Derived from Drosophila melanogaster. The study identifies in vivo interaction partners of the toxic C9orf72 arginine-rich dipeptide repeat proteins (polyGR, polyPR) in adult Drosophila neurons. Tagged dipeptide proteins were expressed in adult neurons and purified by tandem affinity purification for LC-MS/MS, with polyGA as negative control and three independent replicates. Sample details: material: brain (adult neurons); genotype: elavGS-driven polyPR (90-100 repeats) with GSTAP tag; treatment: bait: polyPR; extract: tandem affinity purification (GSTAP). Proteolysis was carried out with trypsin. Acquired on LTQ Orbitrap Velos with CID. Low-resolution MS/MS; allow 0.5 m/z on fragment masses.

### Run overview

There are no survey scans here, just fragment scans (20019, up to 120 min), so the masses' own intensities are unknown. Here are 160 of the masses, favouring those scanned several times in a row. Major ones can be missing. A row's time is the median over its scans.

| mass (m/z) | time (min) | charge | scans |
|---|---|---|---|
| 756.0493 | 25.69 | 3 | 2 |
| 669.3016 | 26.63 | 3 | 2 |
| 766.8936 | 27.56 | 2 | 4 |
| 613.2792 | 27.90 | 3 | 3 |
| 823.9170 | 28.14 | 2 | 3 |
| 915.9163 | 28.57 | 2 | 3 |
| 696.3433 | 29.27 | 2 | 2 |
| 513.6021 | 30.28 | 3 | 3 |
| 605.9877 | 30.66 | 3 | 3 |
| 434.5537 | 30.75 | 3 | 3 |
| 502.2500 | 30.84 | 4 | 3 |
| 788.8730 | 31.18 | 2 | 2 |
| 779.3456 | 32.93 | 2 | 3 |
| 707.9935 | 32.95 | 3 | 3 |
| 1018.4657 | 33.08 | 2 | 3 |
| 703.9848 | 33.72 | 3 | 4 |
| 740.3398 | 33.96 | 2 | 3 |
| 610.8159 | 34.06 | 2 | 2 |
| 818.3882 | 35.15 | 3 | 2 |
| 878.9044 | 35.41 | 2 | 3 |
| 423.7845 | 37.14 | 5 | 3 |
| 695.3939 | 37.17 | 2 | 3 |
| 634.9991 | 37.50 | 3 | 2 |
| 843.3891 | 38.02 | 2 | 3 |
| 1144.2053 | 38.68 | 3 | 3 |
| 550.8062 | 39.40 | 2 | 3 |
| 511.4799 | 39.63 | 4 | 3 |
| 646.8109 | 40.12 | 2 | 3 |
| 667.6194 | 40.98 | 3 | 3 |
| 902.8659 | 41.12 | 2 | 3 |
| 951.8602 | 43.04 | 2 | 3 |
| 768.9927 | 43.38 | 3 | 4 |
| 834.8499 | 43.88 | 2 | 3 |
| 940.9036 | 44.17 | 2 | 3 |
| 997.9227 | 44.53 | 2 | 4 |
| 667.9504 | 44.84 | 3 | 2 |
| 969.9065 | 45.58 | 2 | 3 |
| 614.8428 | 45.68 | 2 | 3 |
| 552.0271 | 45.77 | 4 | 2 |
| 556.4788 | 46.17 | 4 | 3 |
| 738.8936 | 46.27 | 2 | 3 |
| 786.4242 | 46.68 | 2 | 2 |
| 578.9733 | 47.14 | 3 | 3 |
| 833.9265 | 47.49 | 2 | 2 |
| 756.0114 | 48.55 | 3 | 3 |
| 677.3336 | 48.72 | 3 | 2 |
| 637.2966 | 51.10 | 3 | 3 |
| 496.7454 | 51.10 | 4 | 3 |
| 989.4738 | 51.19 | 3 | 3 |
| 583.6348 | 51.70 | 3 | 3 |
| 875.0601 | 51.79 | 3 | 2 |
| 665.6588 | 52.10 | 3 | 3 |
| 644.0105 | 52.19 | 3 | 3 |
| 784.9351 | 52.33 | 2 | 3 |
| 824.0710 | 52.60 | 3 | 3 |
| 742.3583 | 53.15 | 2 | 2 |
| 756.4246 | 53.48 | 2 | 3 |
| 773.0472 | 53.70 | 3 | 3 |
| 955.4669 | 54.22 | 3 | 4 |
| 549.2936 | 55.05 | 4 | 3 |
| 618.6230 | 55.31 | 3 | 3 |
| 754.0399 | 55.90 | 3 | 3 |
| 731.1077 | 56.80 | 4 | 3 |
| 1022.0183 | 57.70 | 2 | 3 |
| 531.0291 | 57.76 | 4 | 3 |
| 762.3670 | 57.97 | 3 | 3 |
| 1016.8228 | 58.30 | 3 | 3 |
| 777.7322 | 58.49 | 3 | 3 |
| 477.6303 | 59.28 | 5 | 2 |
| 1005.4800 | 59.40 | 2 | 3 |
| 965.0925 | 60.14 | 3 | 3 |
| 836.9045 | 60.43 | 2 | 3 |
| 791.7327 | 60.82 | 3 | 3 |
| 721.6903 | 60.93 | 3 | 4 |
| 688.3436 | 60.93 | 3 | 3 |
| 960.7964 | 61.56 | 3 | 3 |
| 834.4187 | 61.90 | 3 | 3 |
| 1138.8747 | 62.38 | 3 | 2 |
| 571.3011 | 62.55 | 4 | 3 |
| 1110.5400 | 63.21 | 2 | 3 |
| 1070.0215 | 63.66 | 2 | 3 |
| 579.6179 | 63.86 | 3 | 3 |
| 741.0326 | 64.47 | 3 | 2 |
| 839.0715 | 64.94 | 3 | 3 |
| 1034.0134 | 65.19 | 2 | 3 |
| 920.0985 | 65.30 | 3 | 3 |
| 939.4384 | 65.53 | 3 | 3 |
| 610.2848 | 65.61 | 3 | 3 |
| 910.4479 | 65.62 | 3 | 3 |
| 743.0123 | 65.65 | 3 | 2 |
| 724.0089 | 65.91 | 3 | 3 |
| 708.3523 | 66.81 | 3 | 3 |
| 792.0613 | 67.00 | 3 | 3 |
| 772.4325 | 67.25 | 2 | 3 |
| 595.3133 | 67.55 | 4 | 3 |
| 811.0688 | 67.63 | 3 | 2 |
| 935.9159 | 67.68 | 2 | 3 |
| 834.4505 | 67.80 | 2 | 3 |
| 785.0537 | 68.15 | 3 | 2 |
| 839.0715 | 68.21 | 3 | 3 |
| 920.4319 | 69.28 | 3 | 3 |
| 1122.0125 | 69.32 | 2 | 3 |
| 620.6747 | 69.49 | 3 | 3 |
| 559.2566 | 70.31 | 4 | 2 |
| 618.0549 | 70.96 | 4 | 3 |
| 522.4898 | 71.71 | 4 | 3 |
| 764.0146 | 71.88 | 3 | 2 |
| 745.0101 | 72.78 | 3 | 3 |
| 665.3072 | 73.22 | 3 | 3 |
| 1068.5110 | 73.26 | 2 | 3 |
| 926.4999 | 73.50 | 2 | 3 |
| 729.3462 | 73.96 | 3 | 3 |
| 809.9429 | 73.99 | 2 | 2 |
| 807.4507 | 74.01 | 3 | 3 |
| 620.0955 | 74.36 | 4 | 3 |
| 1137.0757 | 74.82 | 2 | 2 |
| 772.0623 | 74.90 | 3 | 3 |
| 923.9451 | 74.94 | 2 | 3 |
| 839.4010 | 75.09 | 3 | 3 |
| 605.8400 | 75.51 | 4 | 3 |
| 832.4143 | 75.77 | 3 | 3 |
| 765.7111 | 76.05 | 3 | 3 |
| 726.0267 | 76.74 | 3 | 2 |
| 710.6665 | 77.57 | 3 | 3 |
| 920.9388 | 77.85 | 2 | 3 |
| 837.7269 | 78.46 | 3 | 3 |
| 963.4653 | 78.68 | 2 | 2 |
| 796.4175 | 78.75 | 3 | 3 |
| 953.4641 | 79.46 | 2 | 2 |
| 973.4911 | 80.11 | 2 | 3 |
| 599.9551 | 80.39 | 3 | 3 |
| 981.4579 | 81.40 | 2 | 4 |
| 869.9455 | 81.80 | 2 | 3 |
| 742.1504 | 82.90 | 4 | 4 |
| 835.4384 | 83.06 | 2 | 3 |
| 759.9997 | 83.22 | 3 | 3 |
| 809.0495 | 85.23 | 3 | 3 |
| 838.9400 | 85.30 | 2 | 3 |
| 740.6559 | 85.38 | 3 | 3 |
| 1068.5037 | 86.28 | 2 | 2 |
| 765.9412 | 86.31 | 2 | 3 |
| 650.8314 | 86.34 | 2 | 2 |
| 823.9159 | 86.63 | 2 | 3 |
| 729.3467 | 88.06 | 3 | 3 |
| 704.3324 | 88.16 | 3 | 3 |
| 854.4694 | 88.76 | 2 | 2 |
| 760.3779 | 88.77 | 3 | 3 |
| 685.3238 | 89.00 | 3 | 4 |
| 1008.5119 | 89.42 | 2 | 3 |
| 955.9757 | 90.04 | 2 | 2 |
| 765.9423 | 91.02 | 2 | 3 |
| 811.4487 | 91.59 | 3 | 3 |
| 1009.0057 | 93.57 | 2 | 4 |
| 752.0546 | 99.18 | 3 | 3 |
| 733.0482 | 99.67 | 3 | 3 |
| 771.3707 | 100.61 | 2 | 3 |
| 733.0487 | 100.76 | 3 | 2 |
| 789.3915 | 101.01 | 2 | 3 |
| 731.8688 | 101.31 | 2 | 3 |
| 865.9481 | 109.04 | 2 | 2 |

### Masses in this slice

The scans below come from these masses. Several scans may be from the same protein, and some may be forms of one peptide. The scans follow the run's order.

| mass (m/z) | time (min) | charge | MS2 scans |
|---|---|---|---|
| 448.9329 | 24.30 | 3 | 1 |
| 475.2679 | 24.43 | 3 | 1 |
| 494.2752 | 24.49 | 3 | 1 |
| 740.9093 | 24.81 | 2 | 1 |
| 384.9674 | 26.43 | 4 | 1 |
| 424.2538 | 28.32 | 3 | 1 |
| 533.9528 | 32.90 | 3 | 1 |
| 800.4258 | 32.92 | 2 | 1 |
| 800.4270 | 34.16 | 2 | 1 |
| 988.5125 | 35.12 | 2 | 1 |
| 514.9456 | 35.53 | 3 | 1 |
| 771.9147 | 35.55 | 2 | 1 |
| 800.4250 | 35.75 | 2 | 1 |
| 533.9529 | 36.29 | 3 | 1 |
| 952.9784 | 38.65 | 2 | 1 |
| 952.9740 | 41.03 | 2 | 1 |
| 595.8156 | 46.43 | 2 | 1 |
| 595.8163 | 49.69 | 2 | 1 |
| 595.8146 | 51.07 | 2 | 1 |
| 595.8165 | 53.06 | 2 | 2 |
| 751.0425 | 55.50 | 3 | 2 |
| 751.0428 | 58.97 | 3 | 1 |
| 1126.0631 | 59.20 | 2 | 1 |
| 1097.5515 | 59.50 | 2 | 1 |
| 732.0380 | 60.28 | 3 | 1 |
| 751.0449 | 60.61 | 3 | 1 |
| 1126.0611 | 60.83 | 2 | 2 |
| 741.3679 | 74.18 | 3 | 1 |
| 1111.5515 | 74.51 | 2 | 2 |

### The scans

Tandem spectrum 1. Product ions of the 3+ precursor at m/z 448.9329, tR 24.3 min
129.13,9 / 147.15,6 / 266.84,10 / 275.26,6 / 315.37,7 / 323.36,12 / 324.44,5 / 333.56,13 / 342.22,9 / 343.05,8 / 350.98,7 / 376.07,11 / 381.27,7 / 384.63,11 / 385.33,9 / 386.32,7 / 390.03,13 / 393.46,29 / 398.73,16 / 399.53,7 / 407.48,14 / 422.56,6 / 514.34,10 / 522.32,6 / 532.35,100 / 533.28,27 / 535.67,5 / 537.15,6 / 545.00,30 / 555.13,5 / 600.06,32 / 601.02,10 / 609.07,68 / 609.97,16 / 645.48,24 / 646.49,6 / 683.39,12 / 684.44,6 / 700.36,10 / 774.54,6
Interpretation: KKADQEISGLKK - 0.99
Peak assignments: y1 at 147.15; y2 at 275.26; y5 at 532.35; y5++ at 266.84; y6 at 645.48; y6++ at 323.36; y7 at 774.54; y10++ at 545.00; y11++ at 609.07; b6 at 700.36; b6++ at 350.98; b7++ at 407.48; b11++ at 600.06; y5-H2O at 514.34; y1-H2O or b2++ at 129.13; y5 iso1 at 533.28; y6 iso1 at 646.49

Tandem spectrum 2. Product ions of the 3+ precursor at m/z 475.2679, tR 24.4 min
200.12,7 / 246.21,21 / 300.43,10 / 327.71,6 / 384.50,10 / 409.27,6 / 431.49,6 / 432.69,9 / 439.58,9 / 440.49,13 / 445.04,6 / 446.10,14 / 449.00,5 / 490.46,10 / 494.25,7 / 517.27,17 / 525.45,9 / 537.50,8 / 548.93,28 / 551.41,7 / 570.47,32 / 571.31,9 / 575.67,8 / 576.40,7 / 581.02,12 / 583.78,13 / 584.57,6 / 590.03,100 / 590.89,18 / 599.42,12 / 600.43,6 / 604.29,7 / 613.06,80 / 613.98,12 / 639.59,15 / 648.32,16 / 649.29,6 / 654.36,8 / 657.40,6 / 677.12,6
Interpretation: AKKAEELHAAEVK - 0.99
Peak assignments: y2 at 246.21; y5 at 517.27; y6 at 654.36; y6++ at 327.71; y7++ at 384.50; y8++ at 449.00; y10++ at 548.93; y11++ at 613.06; y12++ at 677.12; b2 at 200.12; b6 at 657.40; b10++ at 525.45; b11++ at 590.03; b12++ at 639.59; b11-H2O++ at 581.02

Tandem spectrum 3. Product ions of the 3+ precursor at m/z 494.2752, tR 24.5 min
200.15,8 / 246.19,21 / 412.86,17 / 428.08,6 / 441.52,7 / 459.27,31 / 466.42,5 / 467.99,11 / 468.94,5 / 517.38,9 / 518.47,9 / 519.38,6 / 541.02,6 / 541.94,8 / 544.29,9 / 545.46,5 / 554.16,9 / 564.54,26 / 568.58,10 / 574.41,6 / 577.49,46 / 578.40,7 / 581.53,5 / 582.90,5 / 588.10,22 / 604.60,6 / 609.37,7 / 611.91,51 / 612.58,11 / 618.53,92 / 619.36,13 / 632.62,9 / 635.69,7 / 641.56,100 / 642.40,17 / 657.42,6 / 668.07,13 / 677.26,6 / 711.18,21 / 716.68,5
Against scan 2, this peptide measures about 57.02 Da heavier. The peaks in common include that scan's b2, b6, y2 and y5. Shifted by that mass, divided by the ion's charge: that scan's b10++ to 554.16, b11++ to 618.53, b12++ to 668.07, y6 to 711.18, y10++ to 577.49.
Interpretation: AKKAEELH[+57.0215]AAEVK - 0.65; AKKAEELHAAE[+57.0215]VK - 0.05
Peak assignments (first sequence): y2 at 246.19; y5 at 517.38; y6 at 711.18; y9++ at 541.94; y10++ at 577.49; y11++ at 641.56; b2 at 200.15; b6 at 657.42; b10++ at 554.16; b11++ at 618.53; b12++ at 668.07; y7++ or b11+++ at 412.86

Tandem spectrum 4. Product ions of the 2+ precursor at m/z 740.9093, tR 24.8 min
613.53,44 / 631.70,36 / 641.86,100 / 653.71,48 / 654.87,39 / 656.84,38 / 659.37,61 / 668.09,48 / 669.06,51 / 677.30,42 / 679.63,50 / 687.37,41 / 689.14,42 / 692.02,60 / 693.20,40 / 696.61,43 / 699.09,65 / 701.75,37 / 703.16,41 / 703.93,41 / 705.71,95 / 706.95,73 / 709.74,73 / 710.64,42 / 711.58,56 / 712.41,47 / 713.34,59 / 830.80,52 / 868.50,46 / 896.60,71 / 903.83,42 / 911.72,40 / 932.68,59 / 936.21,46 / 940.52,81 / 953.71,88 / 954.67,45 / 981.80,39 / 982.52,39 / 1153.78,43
Interpretation: unidentified

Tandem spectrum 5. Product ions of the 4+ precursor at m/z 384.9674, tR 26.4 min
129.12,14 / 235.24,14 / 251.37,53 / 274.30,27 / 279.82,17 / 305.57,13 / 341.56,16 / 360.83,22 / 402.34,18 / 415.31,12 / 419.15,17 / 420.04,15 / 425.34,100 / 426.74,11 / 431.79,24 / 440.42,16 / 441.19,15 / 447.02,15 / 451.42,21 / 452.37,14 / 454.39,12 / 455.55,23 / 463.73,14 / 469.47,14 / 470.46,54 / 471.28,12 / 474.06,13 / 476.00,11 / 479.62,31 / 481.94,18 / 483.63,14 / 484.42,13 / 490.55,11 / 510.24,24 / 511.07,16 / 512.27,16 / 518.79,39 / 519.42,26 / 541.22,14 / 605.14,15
Interpretation: KAEELH[+57.0215]AAEVKVR - 0.35; KAEELHAAE[+57.0215]VKVR - 0.20; KAEE[+57.0215]LHAAEVKVR - 0.10; KAE[+57.0215]ELHAAEVKVR - 0.05
Peak assignments (first sequence): y2 at 274.30; y3 at 402.34; y4++ at 251.37; y10++ at 605.14; y12+++ at 470.46; b8++ at 454.39; b9++ at 518.79

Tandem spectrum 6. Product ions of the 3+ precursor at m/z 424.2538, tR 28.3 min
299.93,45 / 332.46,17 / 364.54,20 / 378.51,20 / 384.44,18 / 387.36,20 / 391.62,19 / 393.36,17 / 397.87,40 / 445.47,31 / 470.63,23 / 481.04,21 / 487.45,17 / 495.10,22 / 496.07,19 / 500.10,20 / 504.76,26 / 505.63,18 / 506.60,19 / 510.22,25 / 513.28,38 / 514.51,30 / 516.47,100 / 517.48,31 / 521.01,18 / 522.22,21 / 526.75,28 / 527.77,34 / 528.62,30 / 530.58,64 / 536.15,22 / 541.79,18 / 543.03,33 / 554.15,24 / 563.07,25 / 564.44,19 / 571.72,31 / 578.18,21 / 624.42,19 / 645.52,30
Interpretation: VRKELEALNAK - 0.99
Peak assignments: y3 at 332.46; y4 at 445.47; y5 at 516.47; y6 at 645.52; b3 at 384.44; b4 at 513.28; b6++ at 378.51; b8++ at 470.63; b9++ at 527.77; b10++ at 563.07; y5 iso1 at 517.48

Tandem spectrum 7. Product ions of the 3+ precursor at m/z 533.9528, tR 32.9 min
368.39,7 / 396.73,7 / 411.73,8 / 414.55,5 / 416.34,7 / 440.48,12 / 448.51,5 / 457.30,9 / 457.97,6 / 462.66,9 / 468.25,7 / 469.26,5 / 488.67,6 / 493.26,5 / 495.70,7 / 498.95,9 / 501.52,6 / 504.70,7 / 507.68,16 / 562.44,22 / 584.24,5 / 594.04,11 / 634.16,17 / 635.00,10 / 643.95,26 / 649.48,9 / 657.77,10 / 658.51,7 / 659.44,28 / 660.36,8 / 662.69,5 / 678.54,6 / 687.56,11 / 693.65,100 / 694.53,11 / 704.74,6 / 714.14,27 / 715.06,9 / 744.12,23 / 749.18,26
Interpretation: LTAQKND[+57.0215]LENQLR - 0.55; LTAQK[+57.0215]NDLENQLR - 0.10
Peak assignments (first sequence): y3 at 416.34; y5 at 659.44; y9++ at 594.04; y10++ at 657.77; y11++ at 693.65; y12++ at 744.12; y5 iso1 at 660.36

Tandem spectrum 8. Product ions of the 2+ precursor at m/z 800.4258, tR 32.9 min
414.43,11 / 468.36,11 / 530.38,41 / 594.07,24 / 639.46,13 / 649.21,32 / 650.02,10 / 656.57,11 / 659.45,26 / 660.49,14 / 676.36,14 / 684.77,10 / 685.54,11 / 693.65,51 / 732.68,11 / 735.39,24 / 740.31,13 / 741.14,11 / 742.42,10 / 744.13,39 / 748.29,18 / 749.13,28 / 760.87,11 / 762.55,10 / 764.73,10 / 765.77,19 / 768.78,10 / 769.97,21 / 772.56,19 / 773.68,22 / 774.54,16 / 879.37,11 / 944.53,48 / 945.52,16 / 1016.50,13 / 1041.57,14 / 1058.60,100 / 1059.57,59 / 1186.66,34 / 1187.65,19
Interpretation: LTAQKND[+57.0215]LENQLR - 0.90
Peak assignments: y4 at 530.38; y5 at 659.45; y6 at 772.56; y7 at 944.53; y8 at 1058.60; y9 at 1186.66; y9++ at 594.07; y11++ at 693.65; y12++ at 744.13; b4 at 414.43; b6 at 656.57; y8-NH3 at 1041.57; b6-NH3 at 639.46; y5 iso1 at 660.49; y7 iso1 at 945.52; y8 iso1 at 1059.57; y9 iso1 at 1187.65

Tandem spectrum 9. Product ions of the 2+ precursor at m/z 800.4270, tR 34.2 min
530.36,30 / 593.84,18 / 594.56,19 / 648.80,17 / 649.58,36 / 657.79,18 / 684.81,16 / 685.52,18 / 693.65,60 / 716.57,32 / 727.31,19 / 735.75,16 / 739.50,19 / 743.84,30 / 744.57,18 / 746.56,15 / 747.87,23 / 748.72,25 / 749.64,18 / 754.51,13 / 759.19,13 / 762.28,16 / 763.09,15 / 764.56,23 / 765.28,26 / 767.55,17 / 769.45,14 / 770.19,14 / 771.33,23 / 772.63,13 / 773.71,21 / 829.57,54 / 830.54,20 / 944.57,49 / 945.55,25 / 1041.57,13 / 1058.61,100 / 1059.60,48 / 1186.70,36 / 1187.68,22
Same precursor as scan 8. A modification may sit on another residue here, which would move the fragments between the two sites. The peaks in common include that scan's y4, y7, y8, y9 and y11++.
Interpretation: LTAQKNDLE[+57.0215]NQLR - 0.90
Peak assignments: y4 at 530.36; y5 at 716.57; y6 at 829.57; y7 at 944.57; y8 at 1058.61; y9 at 1186.70; y11++ at 693.65; b7 at 771.33; y8-NH3 at 1041.57; b7-NH3 at 754.51; y6 iso1 at 830.54; y7 iso1 at 945.55; y8 iso1 at 1059.60; y9 iso1 at 1187.68

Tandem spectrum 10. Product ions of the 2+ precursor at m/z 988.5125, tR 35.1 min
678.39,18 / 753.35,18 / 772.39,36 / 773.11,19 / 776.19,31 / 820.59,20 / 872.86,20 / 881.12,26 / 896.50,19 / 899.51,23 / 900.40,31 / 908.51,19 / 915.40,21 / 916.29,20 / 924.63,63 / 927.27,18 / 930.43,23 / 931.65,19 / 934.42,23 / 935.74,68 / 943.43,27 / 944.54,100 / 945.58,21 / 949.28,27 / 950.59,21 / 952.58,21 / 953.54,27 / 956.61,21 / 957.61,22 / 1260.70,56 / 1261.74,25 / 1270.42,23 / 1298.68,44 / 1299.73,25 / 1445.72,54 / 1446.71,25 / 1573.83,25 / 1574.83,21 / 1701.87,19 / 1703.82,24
Interpretation: LTQEEDARNQLFQQKK - 0.99
Peak assignments: y5 at 678.39; y10 at 1260.70; b8 at 943.43; b11 at 1298.68; b12 at 1445.72; b13 at 1573.83; b14 at 1701.87; y10 iso1 at 1261.74; b11 iso1 at 1299.73; b12 iso1 at 1446.71; b13 iso1 at 1574.83

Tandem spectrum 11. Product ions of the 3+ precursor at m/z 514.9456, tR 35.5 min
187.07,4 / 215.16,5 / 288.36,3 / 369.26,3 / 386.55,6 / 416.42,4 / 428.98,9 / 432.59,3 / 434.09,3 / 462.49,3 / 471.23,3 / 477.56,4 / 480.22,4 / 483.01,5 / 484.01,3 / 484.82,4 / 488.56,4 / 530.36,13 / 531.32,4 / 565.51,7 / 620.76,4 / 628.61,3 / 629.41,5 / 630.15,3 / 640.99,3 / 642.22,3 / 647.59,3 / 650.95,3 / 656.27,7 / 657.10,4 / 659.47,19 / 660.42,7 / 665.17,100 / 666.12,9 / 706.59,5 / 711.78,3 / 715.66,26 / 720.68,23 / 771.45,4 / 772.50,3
Against scan 8, the neutral mass is about 57.02 Da lighter. The peaks in common include scan 8's y4 and y5. Shifted by that mass, divided by the ion's charge: that scan's y9++ to 565.51, y11++ to 665.17, y12++ to 715.66.
Interpretation: LTAQKNDLENQLR - 0.99
Peak assignments: y2 at 288.36; y3 at 416.42; y4 at 530.36; y5 at 659.47; y9++ at 565.51; y10++ at 629.41; y11++ at 665.17; y12++ at 715.66; b2 at 215.16; b7 at 771.45; y4 iso1 at 531.32; y5 iso1 at 660.42

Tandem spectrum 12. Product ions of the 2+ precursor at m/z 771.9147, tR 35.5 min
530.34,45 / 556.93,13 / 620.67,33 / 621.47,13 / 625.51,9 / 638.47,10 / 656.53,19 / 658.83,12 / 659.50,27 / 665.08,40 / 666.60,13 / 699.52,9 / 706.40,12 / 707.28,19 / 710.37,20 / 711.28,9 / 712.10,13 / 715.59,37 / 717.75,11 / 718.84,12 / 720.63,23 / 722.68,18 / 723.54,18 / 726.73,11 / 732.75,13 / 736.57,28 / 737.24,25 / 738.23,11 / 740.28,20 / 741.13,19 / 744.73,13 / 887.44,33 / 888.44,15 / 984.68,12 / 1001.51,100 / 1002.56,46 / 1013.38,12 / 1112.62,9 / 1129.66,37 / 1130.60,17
Same neutral mass as scan 11, at another charge and at about the same time. Recurring here: that scan's y4, y5, y11++ and y12++.
Interpretation: LTAQKNDLENQLR - 0.99
Peak assignments: y4 at 530.34; y5 at 659.50; y7 at 887.44; y8 at 1001.51; y9 at 1129.66; y11++ at 665.08; y12++ at 715.59; y9-NH3 at 1112.62; b6-H2O at 638.47; y7 iso1 at 888.44; y8 iso1 at 1002.56; y9 iso1 at 1130.60

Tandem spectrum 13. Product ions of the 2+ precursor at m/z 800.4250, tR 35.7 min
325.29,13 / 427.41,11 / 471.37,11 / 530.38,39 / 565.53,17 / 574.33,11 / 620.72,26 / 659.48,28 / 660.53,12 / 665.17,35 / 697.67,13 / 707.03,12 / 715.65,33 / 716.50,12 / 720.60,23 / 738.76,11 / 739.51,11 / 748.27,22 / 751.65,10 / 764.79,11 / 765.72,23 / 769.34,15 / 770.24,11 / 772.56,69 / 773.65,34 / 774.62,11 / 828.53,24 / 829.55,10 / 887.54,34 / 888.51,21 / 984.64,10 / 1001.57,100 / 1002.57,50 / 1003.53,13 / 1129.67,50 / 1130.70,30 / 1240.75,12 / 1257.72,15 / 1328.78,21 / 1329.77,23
The same precursor as scan 8, but 3 min later. A modification may sit on another residue here, which would move the fragments between the two sites. Recurring here: that scan's y4, y5 and y6.
Interpretation: [+57.0215]-LTAQKNDLENQLR - 0.85
Peak assignments: y4 at 530.38; y5 at 659.48; y6 at 772.56; y7 at 887.54; y8 at 1001.57; y9 at 1129.67; y9++ at 565.53; y10 at 1257.72; y11 at 1328.78; y11++ at 665.17; y12++ at 715.65; b4 at 471.37; b7 at 828.53; y8-NH3 at 984.64; y10-NH3 at 1240.75; b3-H2O at 325.29; y5 iso1 at 660.53; y6 iso1 at 773.65; b7 iso1 at 829.55; y7 iso1 at 888.51; y8 iso1 at 1002.57; y9 iso1 at 1130.70

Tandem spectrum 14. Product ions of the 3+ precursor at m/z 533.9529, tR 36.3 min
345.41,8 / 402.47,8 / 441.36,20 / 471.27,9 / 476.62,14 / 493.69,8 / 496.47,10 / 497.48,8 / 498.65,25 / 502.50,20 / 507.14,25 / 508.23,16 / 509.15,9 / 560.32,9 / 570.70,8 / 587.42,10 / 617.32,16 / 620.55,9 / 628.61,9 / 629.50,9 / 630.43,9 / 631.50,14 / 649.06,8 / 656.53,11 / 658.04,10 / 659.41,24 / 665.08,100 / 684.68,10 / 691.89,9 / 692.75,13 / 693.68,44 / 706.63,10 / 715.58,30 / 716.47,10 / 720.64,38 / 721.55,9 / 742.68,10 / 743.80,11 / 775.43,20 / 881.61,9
Interpretation: unassigned

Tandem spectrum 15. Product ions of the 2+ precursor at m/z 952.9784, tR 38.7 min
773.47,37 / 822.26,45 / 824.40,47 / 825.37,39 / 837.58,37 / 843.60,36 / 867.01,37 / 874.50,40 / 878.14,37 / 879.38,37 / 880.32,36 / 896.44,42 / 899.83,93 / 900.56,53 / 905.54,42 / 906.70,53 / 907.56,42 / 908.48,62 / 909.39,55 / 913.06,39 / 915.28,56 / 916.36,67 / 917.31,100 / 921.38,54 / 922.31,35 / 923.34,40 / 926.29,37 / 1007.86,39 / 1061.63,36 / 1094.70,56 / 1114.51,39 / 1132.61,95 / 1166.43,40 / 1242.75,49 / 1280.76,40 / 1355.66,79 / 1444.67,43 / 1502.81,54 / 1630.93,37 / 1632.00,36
Interpretation: LTQEED[+57.0215]ARNQLFQQK - 0.20; LTQE[+57.0215]EDARNQLFQQK - 0.20; LTQEE[+57.0215]DARNQLFQQK - 0.20; [+57.0215]-LTQEEDARNQLFQQK - 0.05
Peak assignments (first sequence): y7 at 905.54; y8 at 1061.63; y9 at 1132.61; y14++ at 896.44; b9 at 1114.51; b11 at 1355.66; b12 at 1502.81; b6 or y6-H2O at 773.47

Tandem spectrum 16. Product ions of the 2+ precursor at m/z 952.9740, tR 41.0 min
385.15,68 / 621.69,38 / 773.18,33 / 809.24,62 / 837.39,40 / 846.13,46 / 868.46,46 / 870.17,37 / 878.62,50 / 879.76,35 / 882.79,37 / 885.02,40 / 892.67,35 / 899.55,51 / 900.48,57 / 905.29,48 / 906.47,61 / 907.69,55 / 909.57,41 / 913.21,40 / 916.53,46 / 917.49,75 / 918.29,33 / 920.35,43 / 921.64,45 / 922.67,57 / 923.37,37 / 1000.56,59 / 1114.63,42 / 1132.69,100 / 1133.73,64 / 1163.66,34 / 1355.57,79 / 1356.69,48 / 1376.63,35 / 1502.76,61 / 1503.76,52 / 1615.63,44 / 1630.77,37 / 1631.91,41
Interpretation: LTQE[+57.0215]EDARNQLFQQK - 0.50; [+57.0215]-LTQEEDARNQLFQQK - 0.15
Peak assignments (first sequence): y7 at 905.29; y9 at 1132.69; y11 at 1376.63; y13++ at 846.13; b8 at 1000.56; b9 at 1114.63; b11 at 1355.57; b12 at 1502.76; b13 at 1630.77; y9 iso1 at 1133.73; b11 iso1 at 1356.69; b12 iso1 at 1503.76; b13 iso1 at 1631.91

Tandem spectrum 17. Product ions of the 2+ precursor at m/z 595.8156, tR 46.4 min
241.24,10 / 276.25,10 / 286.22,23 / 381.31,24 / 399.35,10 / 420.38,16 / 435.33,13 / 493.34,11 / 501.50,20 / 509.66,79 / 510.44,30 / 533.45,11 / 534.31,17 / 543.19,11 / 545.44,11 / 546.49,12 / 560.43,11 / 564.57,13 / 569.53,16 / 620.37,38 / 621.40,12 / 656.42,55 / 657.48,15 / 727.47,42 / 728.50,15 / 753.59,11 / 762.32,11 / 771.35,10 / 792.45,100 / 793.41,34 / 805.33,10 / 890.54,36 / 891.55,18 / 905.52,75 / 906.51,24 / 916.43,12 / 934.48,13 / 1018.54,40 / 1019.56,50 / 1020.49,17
Interpretation: TALLD[+57.0215]SLSGEK - 0.90
Peak assignments: y2 at 276.25; y4 at 420.38; y5 at 533.45; y6 at 620.37; y7 at 792.45; y8 at 905.52; y9 at 1018.54; y9++ at 509.66; y10++ at 545.44; b3 at 286.22; b4 at 399.35; b7 at 771.35; b4-H2O at 381.31; y6 iso1 at 621.40; y7 iso1 at 793.41; y8 iso1 at 906.51

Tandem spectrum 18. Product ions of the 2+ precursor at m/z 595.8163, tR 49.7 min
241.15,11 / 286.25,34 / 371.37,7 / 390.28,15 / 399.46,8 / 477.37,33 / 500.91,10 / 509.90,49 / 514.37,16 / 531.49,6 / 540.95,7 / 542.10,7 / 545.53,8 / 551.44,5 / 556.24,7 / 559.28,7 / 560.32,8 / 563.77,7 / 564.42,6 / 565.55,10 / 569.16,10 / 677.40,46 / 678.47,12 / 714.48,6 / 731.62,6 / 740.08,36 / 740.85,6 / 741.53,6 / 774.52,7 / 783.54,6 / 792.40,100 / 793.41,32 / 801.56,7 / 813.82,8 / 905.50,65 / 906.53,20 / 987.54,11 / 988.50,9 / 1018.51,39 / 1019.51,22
The same precursor as scan 17, but 3 min later. A modification may sit on another residue here, which would move the fragments between the two sites. Shared peaks include scan 17's b3, b4, y7, y8, y9, y9++ and y10++.
Interpretation: TALLDSLSGE[+57.0215]K - 0.65; TALLDSLSGEK[+57.0215] - 0.05
Peak assignments (first sequence): y3 at 390.28; y4 at 477.37; y6 at 677.40; y7 at 792.40; y8 at 905.50; y9 at 1018.51; y9++ at 509.90; y10++ at 545.53; b3 at 286.25; b4 at 399.46; b5 at 514.37; b7 at 714.48; b8 at 801.56; y7-H2O at 774.52; y9-H2O++ at 500.91; b8-H2O at 783.54; a4 at 371.37; y6 iso1 at 678.47; y7 iso1 at 793.41; y8 iso1 at 906.53; y9 iso1 at 1019.51

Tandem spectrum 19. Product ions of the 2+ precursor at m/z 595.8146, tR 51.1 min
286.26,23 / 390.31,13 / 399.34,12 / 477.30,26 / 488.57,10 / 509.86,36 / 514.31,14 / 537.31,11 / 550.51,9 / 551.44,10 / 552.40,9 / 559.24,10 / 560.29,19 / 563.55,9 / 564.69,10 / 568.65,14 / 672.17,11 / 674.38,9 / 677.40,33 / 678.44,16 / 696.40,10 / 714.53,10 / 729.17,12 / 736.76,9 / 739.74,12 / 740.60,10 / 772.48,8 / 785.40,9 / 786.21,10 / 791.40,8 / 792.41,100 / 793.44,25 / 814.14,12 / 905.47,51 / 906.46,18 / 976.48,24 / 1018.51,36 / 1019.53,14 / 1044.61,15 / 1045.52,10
Same precursor as scan 17, but 5 min later. A modification may sit on another residue here, which would move the fragments between the two sites. The peaks in common include scan 17's b3, b4, y7, y8, y9 and y9++.
Interpretation: TALLDSLSGE[+57.0215]K - 0.70
Peak assignments: y3 at 390.31; y4 at 477.30; y6 at 677.40; y7 at 792.41; y8 at 905.47; y9 at 1018.51; y9++ at 509.86; b3 at 286.26; b4 at 399.34; b5 at 514.31; b7 at 714.53; b10 at 1044.61; b7-H2O at 696.40; y6 iso1 at 678.44; y7 iso1 at 793.44; y8 iso1 at 906.46; y9 iso1 at 1019.53; b10 iso1 at 1045.52

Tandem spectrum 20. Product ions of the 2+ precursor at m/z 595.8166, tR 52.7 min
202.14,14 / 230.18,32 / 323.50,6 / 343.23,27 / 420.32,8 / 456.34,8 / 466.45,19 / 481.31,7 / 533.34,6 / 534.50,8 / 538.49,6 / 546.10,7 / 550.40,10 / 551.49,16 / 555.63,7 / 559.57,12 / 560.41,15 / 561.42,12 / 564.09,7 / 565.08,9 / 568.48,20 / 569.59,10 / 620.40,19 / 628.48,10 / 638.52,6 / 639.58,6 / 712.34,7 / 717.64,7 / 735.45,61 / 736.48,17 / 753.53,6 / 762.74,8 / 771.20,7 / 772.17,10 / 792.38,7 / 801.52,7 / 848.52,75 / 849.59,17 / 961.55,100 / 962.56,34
Same precursor as scan 17, but 6 min later. A modification may sit on another residue here, which would move the fragments between the two sites. Recurring here: that scan's y4, y5 and y6.
Interpretation: [+57.0215]-TALLDSLSGEK - 0.50
Peak assignments: y4 at 420.32; y5 at 533.34; y6 at 620.40; y7 at 735.45; y8 at 848.52; y9 at 961.55; y9++ at 481.31; b2 at 230.18; b3 at 343.23; b4 at 456.34; b7-H2O at 753.53; a2 at 202.14; y7 iso1 at 736.48; y8 iso1 at 849.59; y9 iso1 at 962.56

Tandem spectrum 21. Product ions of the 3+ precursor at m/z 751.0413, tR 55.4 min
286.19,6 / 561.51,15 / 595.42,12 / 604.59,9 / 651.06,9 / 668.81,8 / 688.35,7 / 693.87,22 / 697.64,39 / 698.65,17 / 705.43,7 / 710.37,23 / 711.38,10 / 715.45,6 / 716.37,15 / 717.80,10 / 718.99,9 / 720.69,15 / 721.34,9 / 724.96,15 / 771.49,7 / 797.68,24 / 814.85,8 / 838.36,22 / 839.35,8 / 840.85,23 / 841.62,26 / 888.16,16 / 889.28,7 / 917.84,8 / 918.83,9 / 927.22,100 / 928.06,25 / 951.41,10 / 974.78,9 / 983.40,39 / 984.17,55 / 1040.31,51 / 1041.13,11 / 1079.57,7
Interpretation: TALLD[+57.0215]SLSGEKGALQDYQER - 0.75
Peak assignments: y4 at 595.42; y5 at 710.37; y6 at 838.36; y7 at 951.41; y9 at 1079.57; y10++ at 604.59; y11++ at 668.81; y12++ at 697.64; y14++ at 797.68; y15++ at 840.85; y16++ at 927.22; y17++ at 983.40; y18++ at 1040.31; y18+++ at 693.87; b13++ at 651.06; b18++ or y17-H2O++ at 974.78; y5 iso1 at 711.38; y6 iso1 at 839.35

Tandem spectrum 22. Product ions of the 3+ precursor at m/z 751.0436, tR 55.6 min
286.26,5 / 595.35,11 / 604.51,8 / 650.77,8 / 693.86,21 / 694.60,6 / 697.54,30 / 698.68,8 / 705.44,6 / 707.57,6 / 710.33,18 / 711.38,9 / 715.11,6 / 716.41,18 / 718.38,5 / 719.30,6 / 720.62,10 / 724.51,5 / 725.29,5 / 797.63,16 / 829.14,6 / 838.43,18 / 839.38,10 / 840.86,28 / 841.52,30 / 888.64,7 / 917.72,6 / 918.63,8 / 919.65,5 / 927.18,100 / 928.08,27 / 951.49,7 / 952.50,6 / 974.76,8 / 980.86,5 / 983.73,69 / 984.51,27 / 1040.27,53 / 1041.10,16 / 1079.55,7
Interpretation: TALLD[+57.0215]SLSGEKGALQDYQER - 0.75
Peak assignments: y4 at 595.35; y5 at 710.33; y6 at 838.43; y7 at 951.49; y9 at 1079.55; y10++ at 604.51; y12++ at 697.54; y14++ at 797.63; y15++ at 840.86; y16++ at 927.18; y17++ at 983.73; y18++ at 1040.27; y18+++ at 693.86; b14++ at 707.57; b16++ at 829.14; y5 iso1 at 711.38; y6 iso1 at 839.38

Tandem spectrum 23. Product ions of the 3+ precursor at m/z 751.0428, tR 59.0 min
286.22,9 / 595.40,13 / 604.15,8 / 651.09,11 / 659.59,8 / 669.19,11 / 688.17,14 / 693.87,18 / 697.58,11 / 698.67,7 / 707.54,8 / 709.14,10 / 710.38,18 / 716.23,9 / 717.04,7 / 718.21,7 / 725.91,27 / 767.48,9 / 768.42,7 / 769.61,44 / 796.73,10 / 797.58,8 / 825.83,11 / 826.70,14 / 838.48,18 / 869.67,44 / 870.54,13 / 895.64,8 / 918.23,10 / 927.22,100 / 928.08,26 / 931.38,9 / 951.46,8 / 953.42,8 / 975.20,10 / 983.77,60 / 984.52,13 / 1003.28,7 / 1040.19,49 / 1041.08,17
Interpretation: TALLDSLSGE[+57.0215]KGALQDYQER - 0.65; TALLDSLSGEK[+57.0215]GALQDYQER - 0.05
Peak assignments (first sequence): y4 at 595.40; y5 at 710.38; y6 at 838.48; y7 at 951.46; y11++ at 697.58; y12++ at 725.91; y13++ at 769.61; y14++ at 825.83; y15++ at 869.67; y16++ at 927.22; y17++ at 983.77; y18++ at 1040.19; y18+++ at 693.87; b3 at 286.22; b13++ at 651.09; b14++ at 707.54; y16-H2O++ at 918.23

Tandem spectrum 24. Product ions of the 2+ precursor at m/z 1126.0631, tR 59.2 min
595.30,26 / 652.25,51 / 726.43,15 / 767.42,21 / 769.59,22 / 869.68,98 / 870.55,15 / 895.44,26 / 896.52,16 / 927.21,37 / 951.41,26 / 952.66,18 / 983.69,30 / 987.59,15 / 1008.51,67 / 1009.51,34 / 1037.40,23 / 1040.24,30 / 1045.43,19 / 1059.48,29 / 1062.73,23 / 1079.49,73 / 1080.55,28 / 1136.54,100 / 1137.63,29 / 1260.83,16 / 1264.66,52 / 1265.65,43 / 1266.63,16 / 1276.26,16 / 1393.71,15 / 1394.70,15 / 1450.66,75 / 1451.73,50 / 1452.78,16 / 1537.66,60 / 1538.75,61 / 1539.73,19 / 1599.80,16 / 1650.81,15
Interpretation: TALLDSLSGEKGALQDYQE[+57.0215]R - 0.65; TALLDSLSGEKGALQD[+57.0215]YQER - 0.05
Peak assignments (first sequence): y4 at 652.25; y5 at 767.42; y6 at 895.44; y7 at 1008.51; y8 at 1079.49; y9 at 1136.54; y10 at 1264.66; y11 at 1393.71; y12 at 1450.66; y13 at 1537.66; y13++ at 769.59; y14 at 1650.81; y15++ at 869.68; y16++ at 927.21; y17++ at 983.69; y18++ at 1040.24; b10 at 987.59; b16 at 1599.80; y6 iso1 at 896.52; y7 iso1 at 1009.51; y8 iso1 at 1080.55; y9 iso1 at 1137.63; y10 iso1 at 1265.65; y11 iso1 at 1394.70; y12 iso1 at 1451.73; y13 iso1 at 1538.75

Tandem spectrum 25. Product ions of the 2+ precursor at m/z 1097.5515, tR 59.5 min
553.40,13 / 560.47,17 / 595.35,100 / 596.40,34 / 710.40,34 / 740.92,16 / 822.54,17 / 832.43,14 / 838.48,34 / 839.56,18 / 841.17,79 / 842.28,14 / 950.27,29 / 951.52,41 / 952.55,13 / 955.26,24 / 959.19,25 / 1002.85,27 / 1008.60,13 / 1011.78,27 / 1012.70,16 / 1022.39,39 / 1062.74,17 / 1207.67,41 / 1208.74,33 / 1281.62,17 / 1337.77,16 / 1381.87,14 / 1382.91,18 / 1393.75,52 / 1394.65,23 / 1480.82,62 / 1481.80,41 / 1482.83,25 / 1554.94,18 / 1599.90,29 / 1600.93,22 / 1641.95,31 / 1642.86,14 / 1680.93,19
Interpretation: TALLDSLSGEKGALQDYQER - 0.99
Peak assignments: y4 at 595.35; y5 at 710.40; y6 at 838.48; y7 at 951.52; y8 at 1022.39; y10 at 1207.67; y12 at 1393.75; y13 at 1480.82; y13++ at 740.92; y15 at 1680.93; y15++ at 841.17; y17++ at 955.26; y18++ at 1011.78; b16 at 1599.90; y4 iso1 at 596.40; y6 iso1 at 839.56; y7 iso1 at 952.55; y10 iso1 at 1208.74; y12 iso1 at 1394.65; y13 iso1 at 1481.80; b16 iso1 at 1600.93

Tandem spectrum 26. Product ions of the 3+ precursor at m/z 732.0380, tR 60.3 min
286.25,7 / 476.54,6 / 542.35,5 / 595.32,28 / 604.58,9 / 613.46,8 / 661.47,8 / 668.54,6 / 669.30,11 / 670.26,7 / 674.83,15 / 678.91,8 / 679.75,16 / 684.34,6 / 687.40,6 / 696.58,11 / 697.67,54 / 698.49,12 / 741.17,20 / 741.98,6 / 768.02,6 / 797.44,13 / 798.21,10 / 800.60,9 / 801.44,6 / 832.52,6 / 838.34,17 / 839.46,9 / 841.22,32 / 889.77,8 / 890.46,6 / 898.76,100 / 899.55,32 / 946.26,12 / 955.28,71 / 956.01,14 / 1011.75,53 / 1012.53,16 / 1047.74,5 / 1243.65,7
Same neutral mass as scan 25, in a different charge state. Shared peaks include scan 25's y4, y6, y13++, y15++, y17++ and y18++.
Interpretation: TALLDSLSGEKGALQDYQER - 0.99
Peak assignments: y4 at 595.32; y6 at 838.34; y7++ at 476.54; y10++ at 604.58; y12++ at 697.67; y13++ at 741.17; y14++ at 797.44; y15++ at 841.22; y16++ at 898.76; y17++ at 955.28; y18++ at 1011.75; y18+++ at 674.83; b13 at 1243.65; b14++ at 678.91; b16++ at 800.60; b13-H2O++ at 613.46; b18++ or y17-H2O++ at 946.26; y6 iso1 at 839.46

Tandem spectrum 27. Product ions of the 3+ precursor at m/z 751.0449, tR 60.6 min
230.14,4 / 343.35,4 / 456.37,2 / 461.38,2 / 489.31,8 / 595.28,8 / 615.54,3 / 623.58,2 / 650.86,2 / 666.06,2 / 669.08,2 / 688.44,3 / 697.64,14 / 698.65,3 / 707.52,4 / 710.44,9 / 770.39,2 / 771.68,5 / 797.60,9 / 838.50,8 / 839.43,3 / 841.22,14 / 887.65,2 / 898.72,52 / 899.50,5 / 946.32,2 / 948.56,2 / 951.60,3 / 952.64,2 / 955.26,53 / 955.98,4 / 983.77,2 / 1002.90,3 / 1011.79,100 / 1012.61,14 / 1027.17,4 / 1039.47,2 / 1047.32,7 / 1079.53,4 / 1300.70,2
Against scan 26, the neutral mass is about 57.02 Da heavier. The peaks in common include that scan's y4, y6, y12++, y14++, y15++, y16++, y17++ and y18++. Moved by the same mass, divided by the ion's charge: that scan's b13 to 1300.70, b14++ to 707.52.
Interpretation: [+57.0215]-TALLDSLSGEKGALQDYQER - 0.80
Peak assignments: y4 at 595.28; y5 at 710.44; y6 at 838.50; y7 at 951.60; y9 at 1079.53; y12++ at 697.64; y14++ at 797.60; y15++ at 841.22; y16++ at 898.72; y17++ at 955.26; y18++ at 1011.79; y19++ at 1047.32; b2 at 230.14; b3 at 343.35; b4 at 456.37; b12++ at 615.54; b13 at 1300.70; b14++ at 707.52; b19++ at 1039.47; y12-H2O++ at 688.44; y17-H2O++ at 946.32; y6 iso1 at 839.43; y7 iso1 at 952.64

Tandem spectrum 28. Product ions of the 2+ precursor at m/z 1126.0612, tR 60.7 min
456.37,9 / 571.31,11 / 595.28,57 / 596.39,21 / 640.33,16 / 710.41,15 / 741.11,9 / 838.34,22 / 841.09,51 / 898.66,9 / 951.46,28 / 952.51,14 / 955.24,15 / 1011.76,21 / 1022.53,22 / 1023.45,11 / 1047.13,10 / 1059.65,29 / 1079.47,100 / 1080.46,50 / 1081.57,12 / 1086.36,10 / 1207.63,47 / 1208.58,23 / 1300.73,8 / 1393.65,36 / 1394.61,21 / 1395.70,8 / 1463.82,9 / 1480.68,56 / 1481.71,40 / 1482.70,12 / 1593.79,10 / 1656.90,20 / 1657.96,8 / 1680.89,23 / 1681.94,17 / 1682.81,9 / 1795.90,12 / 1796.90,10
Relative to scan 26, this peptide measures about 57.02 Da heavier. Shared peaks include that scan's y4, y6, y13++, y15++, y16++, y17++ and y18++. Moved by the same mass: that scan's b13 to 1300.73.
Interpretation: [+57.0215]-TALLDSLSGEKGALQDYQER - 0.80
Peak assignments: y4 at 595.28; y5 at 710.41; y6 at 838.34; y7 at 951.46; y8 at 1022.53; y9 at 1079.47; y10 at 1207.63; y12 at 1393.65; y13 at 1480.68; y13++ at 741.11; y14 at 1593.79; y15 at 1680.89; y15++ at 841.09; y16 at 1795.90; y16++ at 898.66; y17++ at 955.24; y18++ at 1011.76; y19++ at 1047.13; b4 at 456.37; b5 at 571.31; b13 at 1300.73; b16 at 1656.90; b6-H2O at 640.33; y4 iso1 at 596.39; y7 iso1 at 952.51; y8 iso1 at 1023.45; y9 iso1 at 1080.46; y10 iso1 at 1208.58; y12 iso1 at 1394.61; y13 iso1 at 1481.71; b16 iso1 at 1657.96; y15 iso1 at 1681.94; y16 iso1 at 1796.90

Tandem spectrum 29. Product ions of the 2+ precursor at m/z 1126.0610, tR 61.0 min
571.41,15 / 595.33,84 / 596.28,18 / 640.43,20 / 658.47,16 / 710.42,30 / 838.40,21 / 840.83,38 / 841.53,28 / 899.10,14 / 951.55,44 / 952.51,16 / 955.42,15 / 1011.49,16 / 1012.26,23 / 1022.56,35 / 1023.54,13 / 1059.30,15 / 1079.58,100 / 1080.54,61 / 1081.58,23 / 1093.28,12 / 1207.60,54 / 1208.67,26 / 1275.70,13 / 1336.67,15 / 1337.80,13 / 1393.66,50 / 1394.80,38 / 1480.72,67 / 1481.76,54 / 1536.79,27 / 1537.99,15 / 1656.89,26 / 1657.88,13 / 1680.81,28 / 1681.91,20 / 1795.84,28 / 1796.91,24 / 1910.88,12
Compared with scan 26, the neutral mass is about 57.02 Da heavier. The peaks in common include scan 26's y4, y6, y15++ and y18++.
Interpretation: [+57.0215]-TALLDSLSGEKGALQDYQER - 0.65
Peak assignments: y4 at 595.33; y5 at 710.42; y6 at 838.40; y7 at 951.55; y8 at 1022.56; y9 at 1079.58; y10 at 1207.60; y11 at 1336.67; y12 at 1393.66; y13 at 1480.72; y15 at 1680.81; y15++ at 840.83; y16 at 1795.84; y18++ at 1011.49; b5 at 571.41; b6 at 658.47; b16 at 1656.89; b6-H2O at 640.43; y4 iso1 at 596.28; y7 iso1 at 952.51; y8 iso1 at 1023.54; y9 iso1 at 1080.54; y10 iso1 at 1208.67; y11 iso1 at 1337.80; y12 iso1 at 1394.80; y13 iso1 at 1481.76; b16 iso1 at 1657.88; y15 iso1 at 1681.91; y16 iso1 at 1796.91

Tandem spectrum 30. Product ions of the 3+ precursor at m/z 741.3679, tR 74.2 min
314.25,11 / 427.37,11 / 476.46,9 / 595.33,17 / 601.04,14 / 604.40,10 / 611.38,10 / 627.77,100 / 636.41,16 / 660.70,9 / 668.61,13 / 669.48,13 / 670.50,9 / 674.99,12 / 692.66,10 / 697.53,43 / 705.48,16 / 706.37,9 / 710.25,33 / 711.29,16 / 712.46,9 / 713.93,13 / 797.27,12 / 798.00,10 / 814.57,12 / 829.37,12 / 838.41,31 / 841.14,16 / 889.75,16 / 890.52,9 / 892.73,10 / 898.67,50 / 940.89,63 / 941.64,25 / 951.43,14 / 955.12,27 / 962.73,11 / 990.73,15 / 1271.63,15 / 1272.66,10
Against scan 26, this peptide measures about 27.99 Da heavier. Shared peaks include scan 26's y7++, y10++, y12++, y14++, y15++, y16++, y17++ and y18+++. Shifted by that mass, divided by the ion's charge: that scan's b13 to 1271.63, b16++ to 814.57.
Interpretation: [+27.9949]-TALLDSLSGEKGALQDYQER - 0.85
Peak assignments: y4 at 595.33; y5 at 710.25; y6 at 838.41; y7 at 951.43; y7++ at 476.46; y10++ at 604.40; y12++ at 697.53; y14++ at 797.27; y15++ at 841.14; y16++ at 898.67; y17++ at 955.12; y18+++ at 674.99; b3 at 314.25; b4 at 427.37; b8 at 829.37; b12++ at 601.04; b13 at 1271.63; b13++ at 636.41; b16++ at 814.57; b6-H2O at 611.38; b13-H2O++ or b13-NH3++ at 627.77; y5 iso1 at 711.29; b13 iso1 at 1272.66

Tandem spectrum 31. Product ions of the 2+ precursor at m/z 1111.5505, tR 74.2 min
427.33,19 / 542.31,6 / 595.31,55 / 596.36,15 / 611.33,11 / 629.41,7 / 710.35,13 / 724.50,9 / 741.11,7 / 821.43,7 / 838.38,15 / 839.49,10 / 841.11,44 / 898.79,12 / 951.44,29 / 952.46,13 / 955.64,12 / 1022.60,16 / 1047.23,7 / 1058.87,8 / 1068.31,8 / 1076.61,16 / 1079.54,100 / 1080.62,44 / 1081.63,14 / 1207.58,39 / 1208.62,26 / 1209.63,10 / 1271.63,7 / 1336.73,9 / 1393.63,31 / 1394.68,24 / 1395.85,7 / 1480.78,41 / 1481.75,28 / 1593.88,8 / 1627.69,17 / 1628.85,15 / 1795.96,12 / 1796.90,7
Same neutral mass as scan 30, in a different charge state and at about the same time. Recurring here: that scan's b4, b13, y4, y5, y6, y7, y15++ and y16++.
Interpretation: [+27.9949]-TALLDSLSGEKGALQDYQER - 0.85
Peak assignments: y4 at 595.31; y5 at 710.35; y6 at 838.38; y7 at 951.44; y8 at 1022.60; y9 at 1079.54; y10 at 1207.58; y11 at 1336.73; y12 at 1393.63; y13 at 1480.78; y13++ at 741.11; y14 at 1593.88; y15++ at 841.11; y16 at 1795.96; y16++ at 898.79; y19++ at 1047.23; b4 at 427.33; b5 at 542.31; b6 at 629.41; b13 at 1271.63; y6-NH3 at 821.43; b6-H2O at 611.33; b7-H2O at 724.50; y4 iso1 at 596.36; y6 iso1 at 839.49; y7 iso1 at 952.46; y9 iso1 at 1080.62; y10 iso1 at 1208.62; y12 iso1 at 1394.68; y13 iso1 at 1481.75; y16 iso1 at 1796.90

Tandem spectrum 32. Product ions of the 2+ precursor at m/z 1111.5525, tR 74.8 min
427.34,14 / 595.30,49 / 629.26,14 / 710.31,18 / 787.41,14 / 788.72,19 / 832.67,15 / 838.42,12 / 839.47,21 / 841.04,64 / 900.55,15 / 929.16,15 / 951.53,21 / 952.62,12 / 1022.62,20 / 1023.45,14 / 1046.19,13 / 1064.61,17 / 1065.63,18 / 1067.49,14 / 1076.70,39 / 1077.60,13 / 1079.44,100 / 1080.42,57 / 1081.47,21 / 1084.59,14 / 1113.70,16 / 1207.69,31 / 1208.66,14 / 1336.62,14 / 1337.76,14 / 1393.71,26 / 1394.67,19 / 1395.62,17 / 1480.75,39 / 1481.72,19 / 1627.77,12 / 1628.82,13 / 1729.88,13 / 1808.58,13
The same precursor as scan 31. The peaks in common include that scan's y7, y8, y9, y10, y11, y12, y13 and y15++.
Interpretation: [+27.9949]-TALLDSLSGEKGALQDYQER - 0.85
Peak assignments: y4 at 595.30; y5 at 710.31; y6 at 838.42; y7 at 951.53; y8 at 1022.62; y9 at 1079.44; y10 at 1207.69; y11 at 1336.62; y12 at 1393.71; y13 at 1480.75; y15++ at 841.04; b4 at 427.34; b6 at 629.26; b16 at 1627.77; y7 iso1 at 952.62; y8 iso1 at 1023.45; y9 iso1 at 1080.42; y10 iso1 at 1208.66; y11 iso1 at 1337.76; y12 iso1 at 1394.67; y13 iso1 at 1481.72; b16 iso1 at 1628.82

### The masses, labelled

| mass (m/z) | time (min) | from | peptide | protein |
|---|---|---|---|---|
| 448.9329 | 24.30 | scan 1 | KKADQEISGLKK | Mhc |
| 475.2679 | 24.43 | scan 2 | AKKAEELHAAEVK | Mhc |
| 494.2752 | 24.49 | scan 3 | AKKAEELH[+57.0215]AAEVK (uncertain) | Mhc, if the peptide is right |
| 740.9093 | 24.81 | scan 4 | unknown | - |
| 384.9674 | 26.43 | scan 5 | KAEELH[+57.0215]AAEVKVR (only a guess) | Mhc, if the peptide is right |
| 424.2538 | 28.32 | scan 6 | VRKELEALNAK | Mhc |
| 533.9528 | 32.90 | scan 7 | LTAQKND[+57.0215]LENQLR (uncertain) | Mhc, if the peptide is right |
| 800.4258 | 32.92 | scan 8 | LTAQKND[+57.0215]LENQLR | Mhc |
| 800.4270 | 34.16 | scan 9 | LTAQKNDLE[+57.0215]NQLR | Mhc |
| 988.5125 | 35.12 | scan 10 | LTQEEDARNQLFQQKK | Mhc |
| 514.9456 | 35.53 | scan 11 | LTAQKNDLENQLR | Mhc |
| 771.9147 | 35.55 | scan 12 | LTAQKNDLENQLR | Mhc |
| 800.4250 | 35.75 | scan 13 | [+57.0215]-LTAQKNDLENQLR | Mhc |
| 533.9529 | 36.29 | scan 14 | unknown | - |
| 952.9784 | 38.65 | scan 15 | LTQEED[+57.0215]ARNQLFQQK (only a guess) | Mhc, if the peptide is right |
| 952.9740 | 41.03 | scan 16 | LTQE[+57.0215]EDARNQLFQQK (uncertain) | Mhc, if the peptide is right |
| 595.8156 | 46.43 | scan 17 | TALLD[+57.0215]SLSGEK | Mhc |
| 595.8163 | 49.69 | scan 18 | TALLDSLSGE[+57.0215]K (uncertain) | Mhc, if the peptide is right |
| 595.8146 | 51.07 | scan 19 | TALLDSLSGE[+57.0215]K (uncertain) | Mhc, if the peptide is right |
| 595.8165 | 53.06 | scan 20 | [+57.0215]-TALLDSLSGEK (uncertain) | Mhc, if the peptide is right |
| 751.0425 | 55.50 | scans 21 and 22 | TALLD[+57.0215]SLSGEKGALQDYQER (uncertain) | Mhc, if the peptide is right |
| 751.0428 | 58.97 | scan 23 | TALLDSLSGE[+57.0215]KGALQDYQER (uncertain) | Mhc, if the peptide is right |
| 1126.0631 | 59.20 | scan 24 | TALLDSLSGEKGALQDYQE[+57.0215]R (uncertain) | Mhc, if the peptide is right |
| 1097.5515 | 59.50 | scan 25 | TALLDSLSGEKGALQDYQER | Mhc |
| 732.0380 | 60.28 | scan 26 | TALLDSLSGEKGALQDYQER | Mhc |
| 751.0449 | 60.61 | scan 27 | [+57.0215]-TALLDSLSGEKGALQDYQER (uncertain) | Mhc, if the peptide is right |
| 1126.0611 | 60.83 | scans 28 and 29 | [+57.0215]-TALLDSLSGEKGALQDYQER (uncertain) | Mhc, if the peptide is right |
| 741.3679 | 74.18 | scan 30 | [+27.9949]-TALLDSLSGEKGALQDYQER | Mhc |
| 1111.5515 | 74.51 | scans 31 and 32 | [+27.9949]-TALLDSLSGEKGALQDYQER | Mhc |

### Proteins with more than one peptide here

- Scans 1, 2, 6, 8, 9, 10, 11, 12, 13, 17, 25, 26, 30, 31 and 32: 7 peptides of Myosin heavy chain, muscle (Mhc, P05661). These scans cover residues 855-878, 884-903, 907-919 and 925-951 of its 1962 residues. Scans 3, 5, 7, 15, 16, 18, 19, 20, 21, 22, 23, 24, 27, 28 and 29 may belong here too.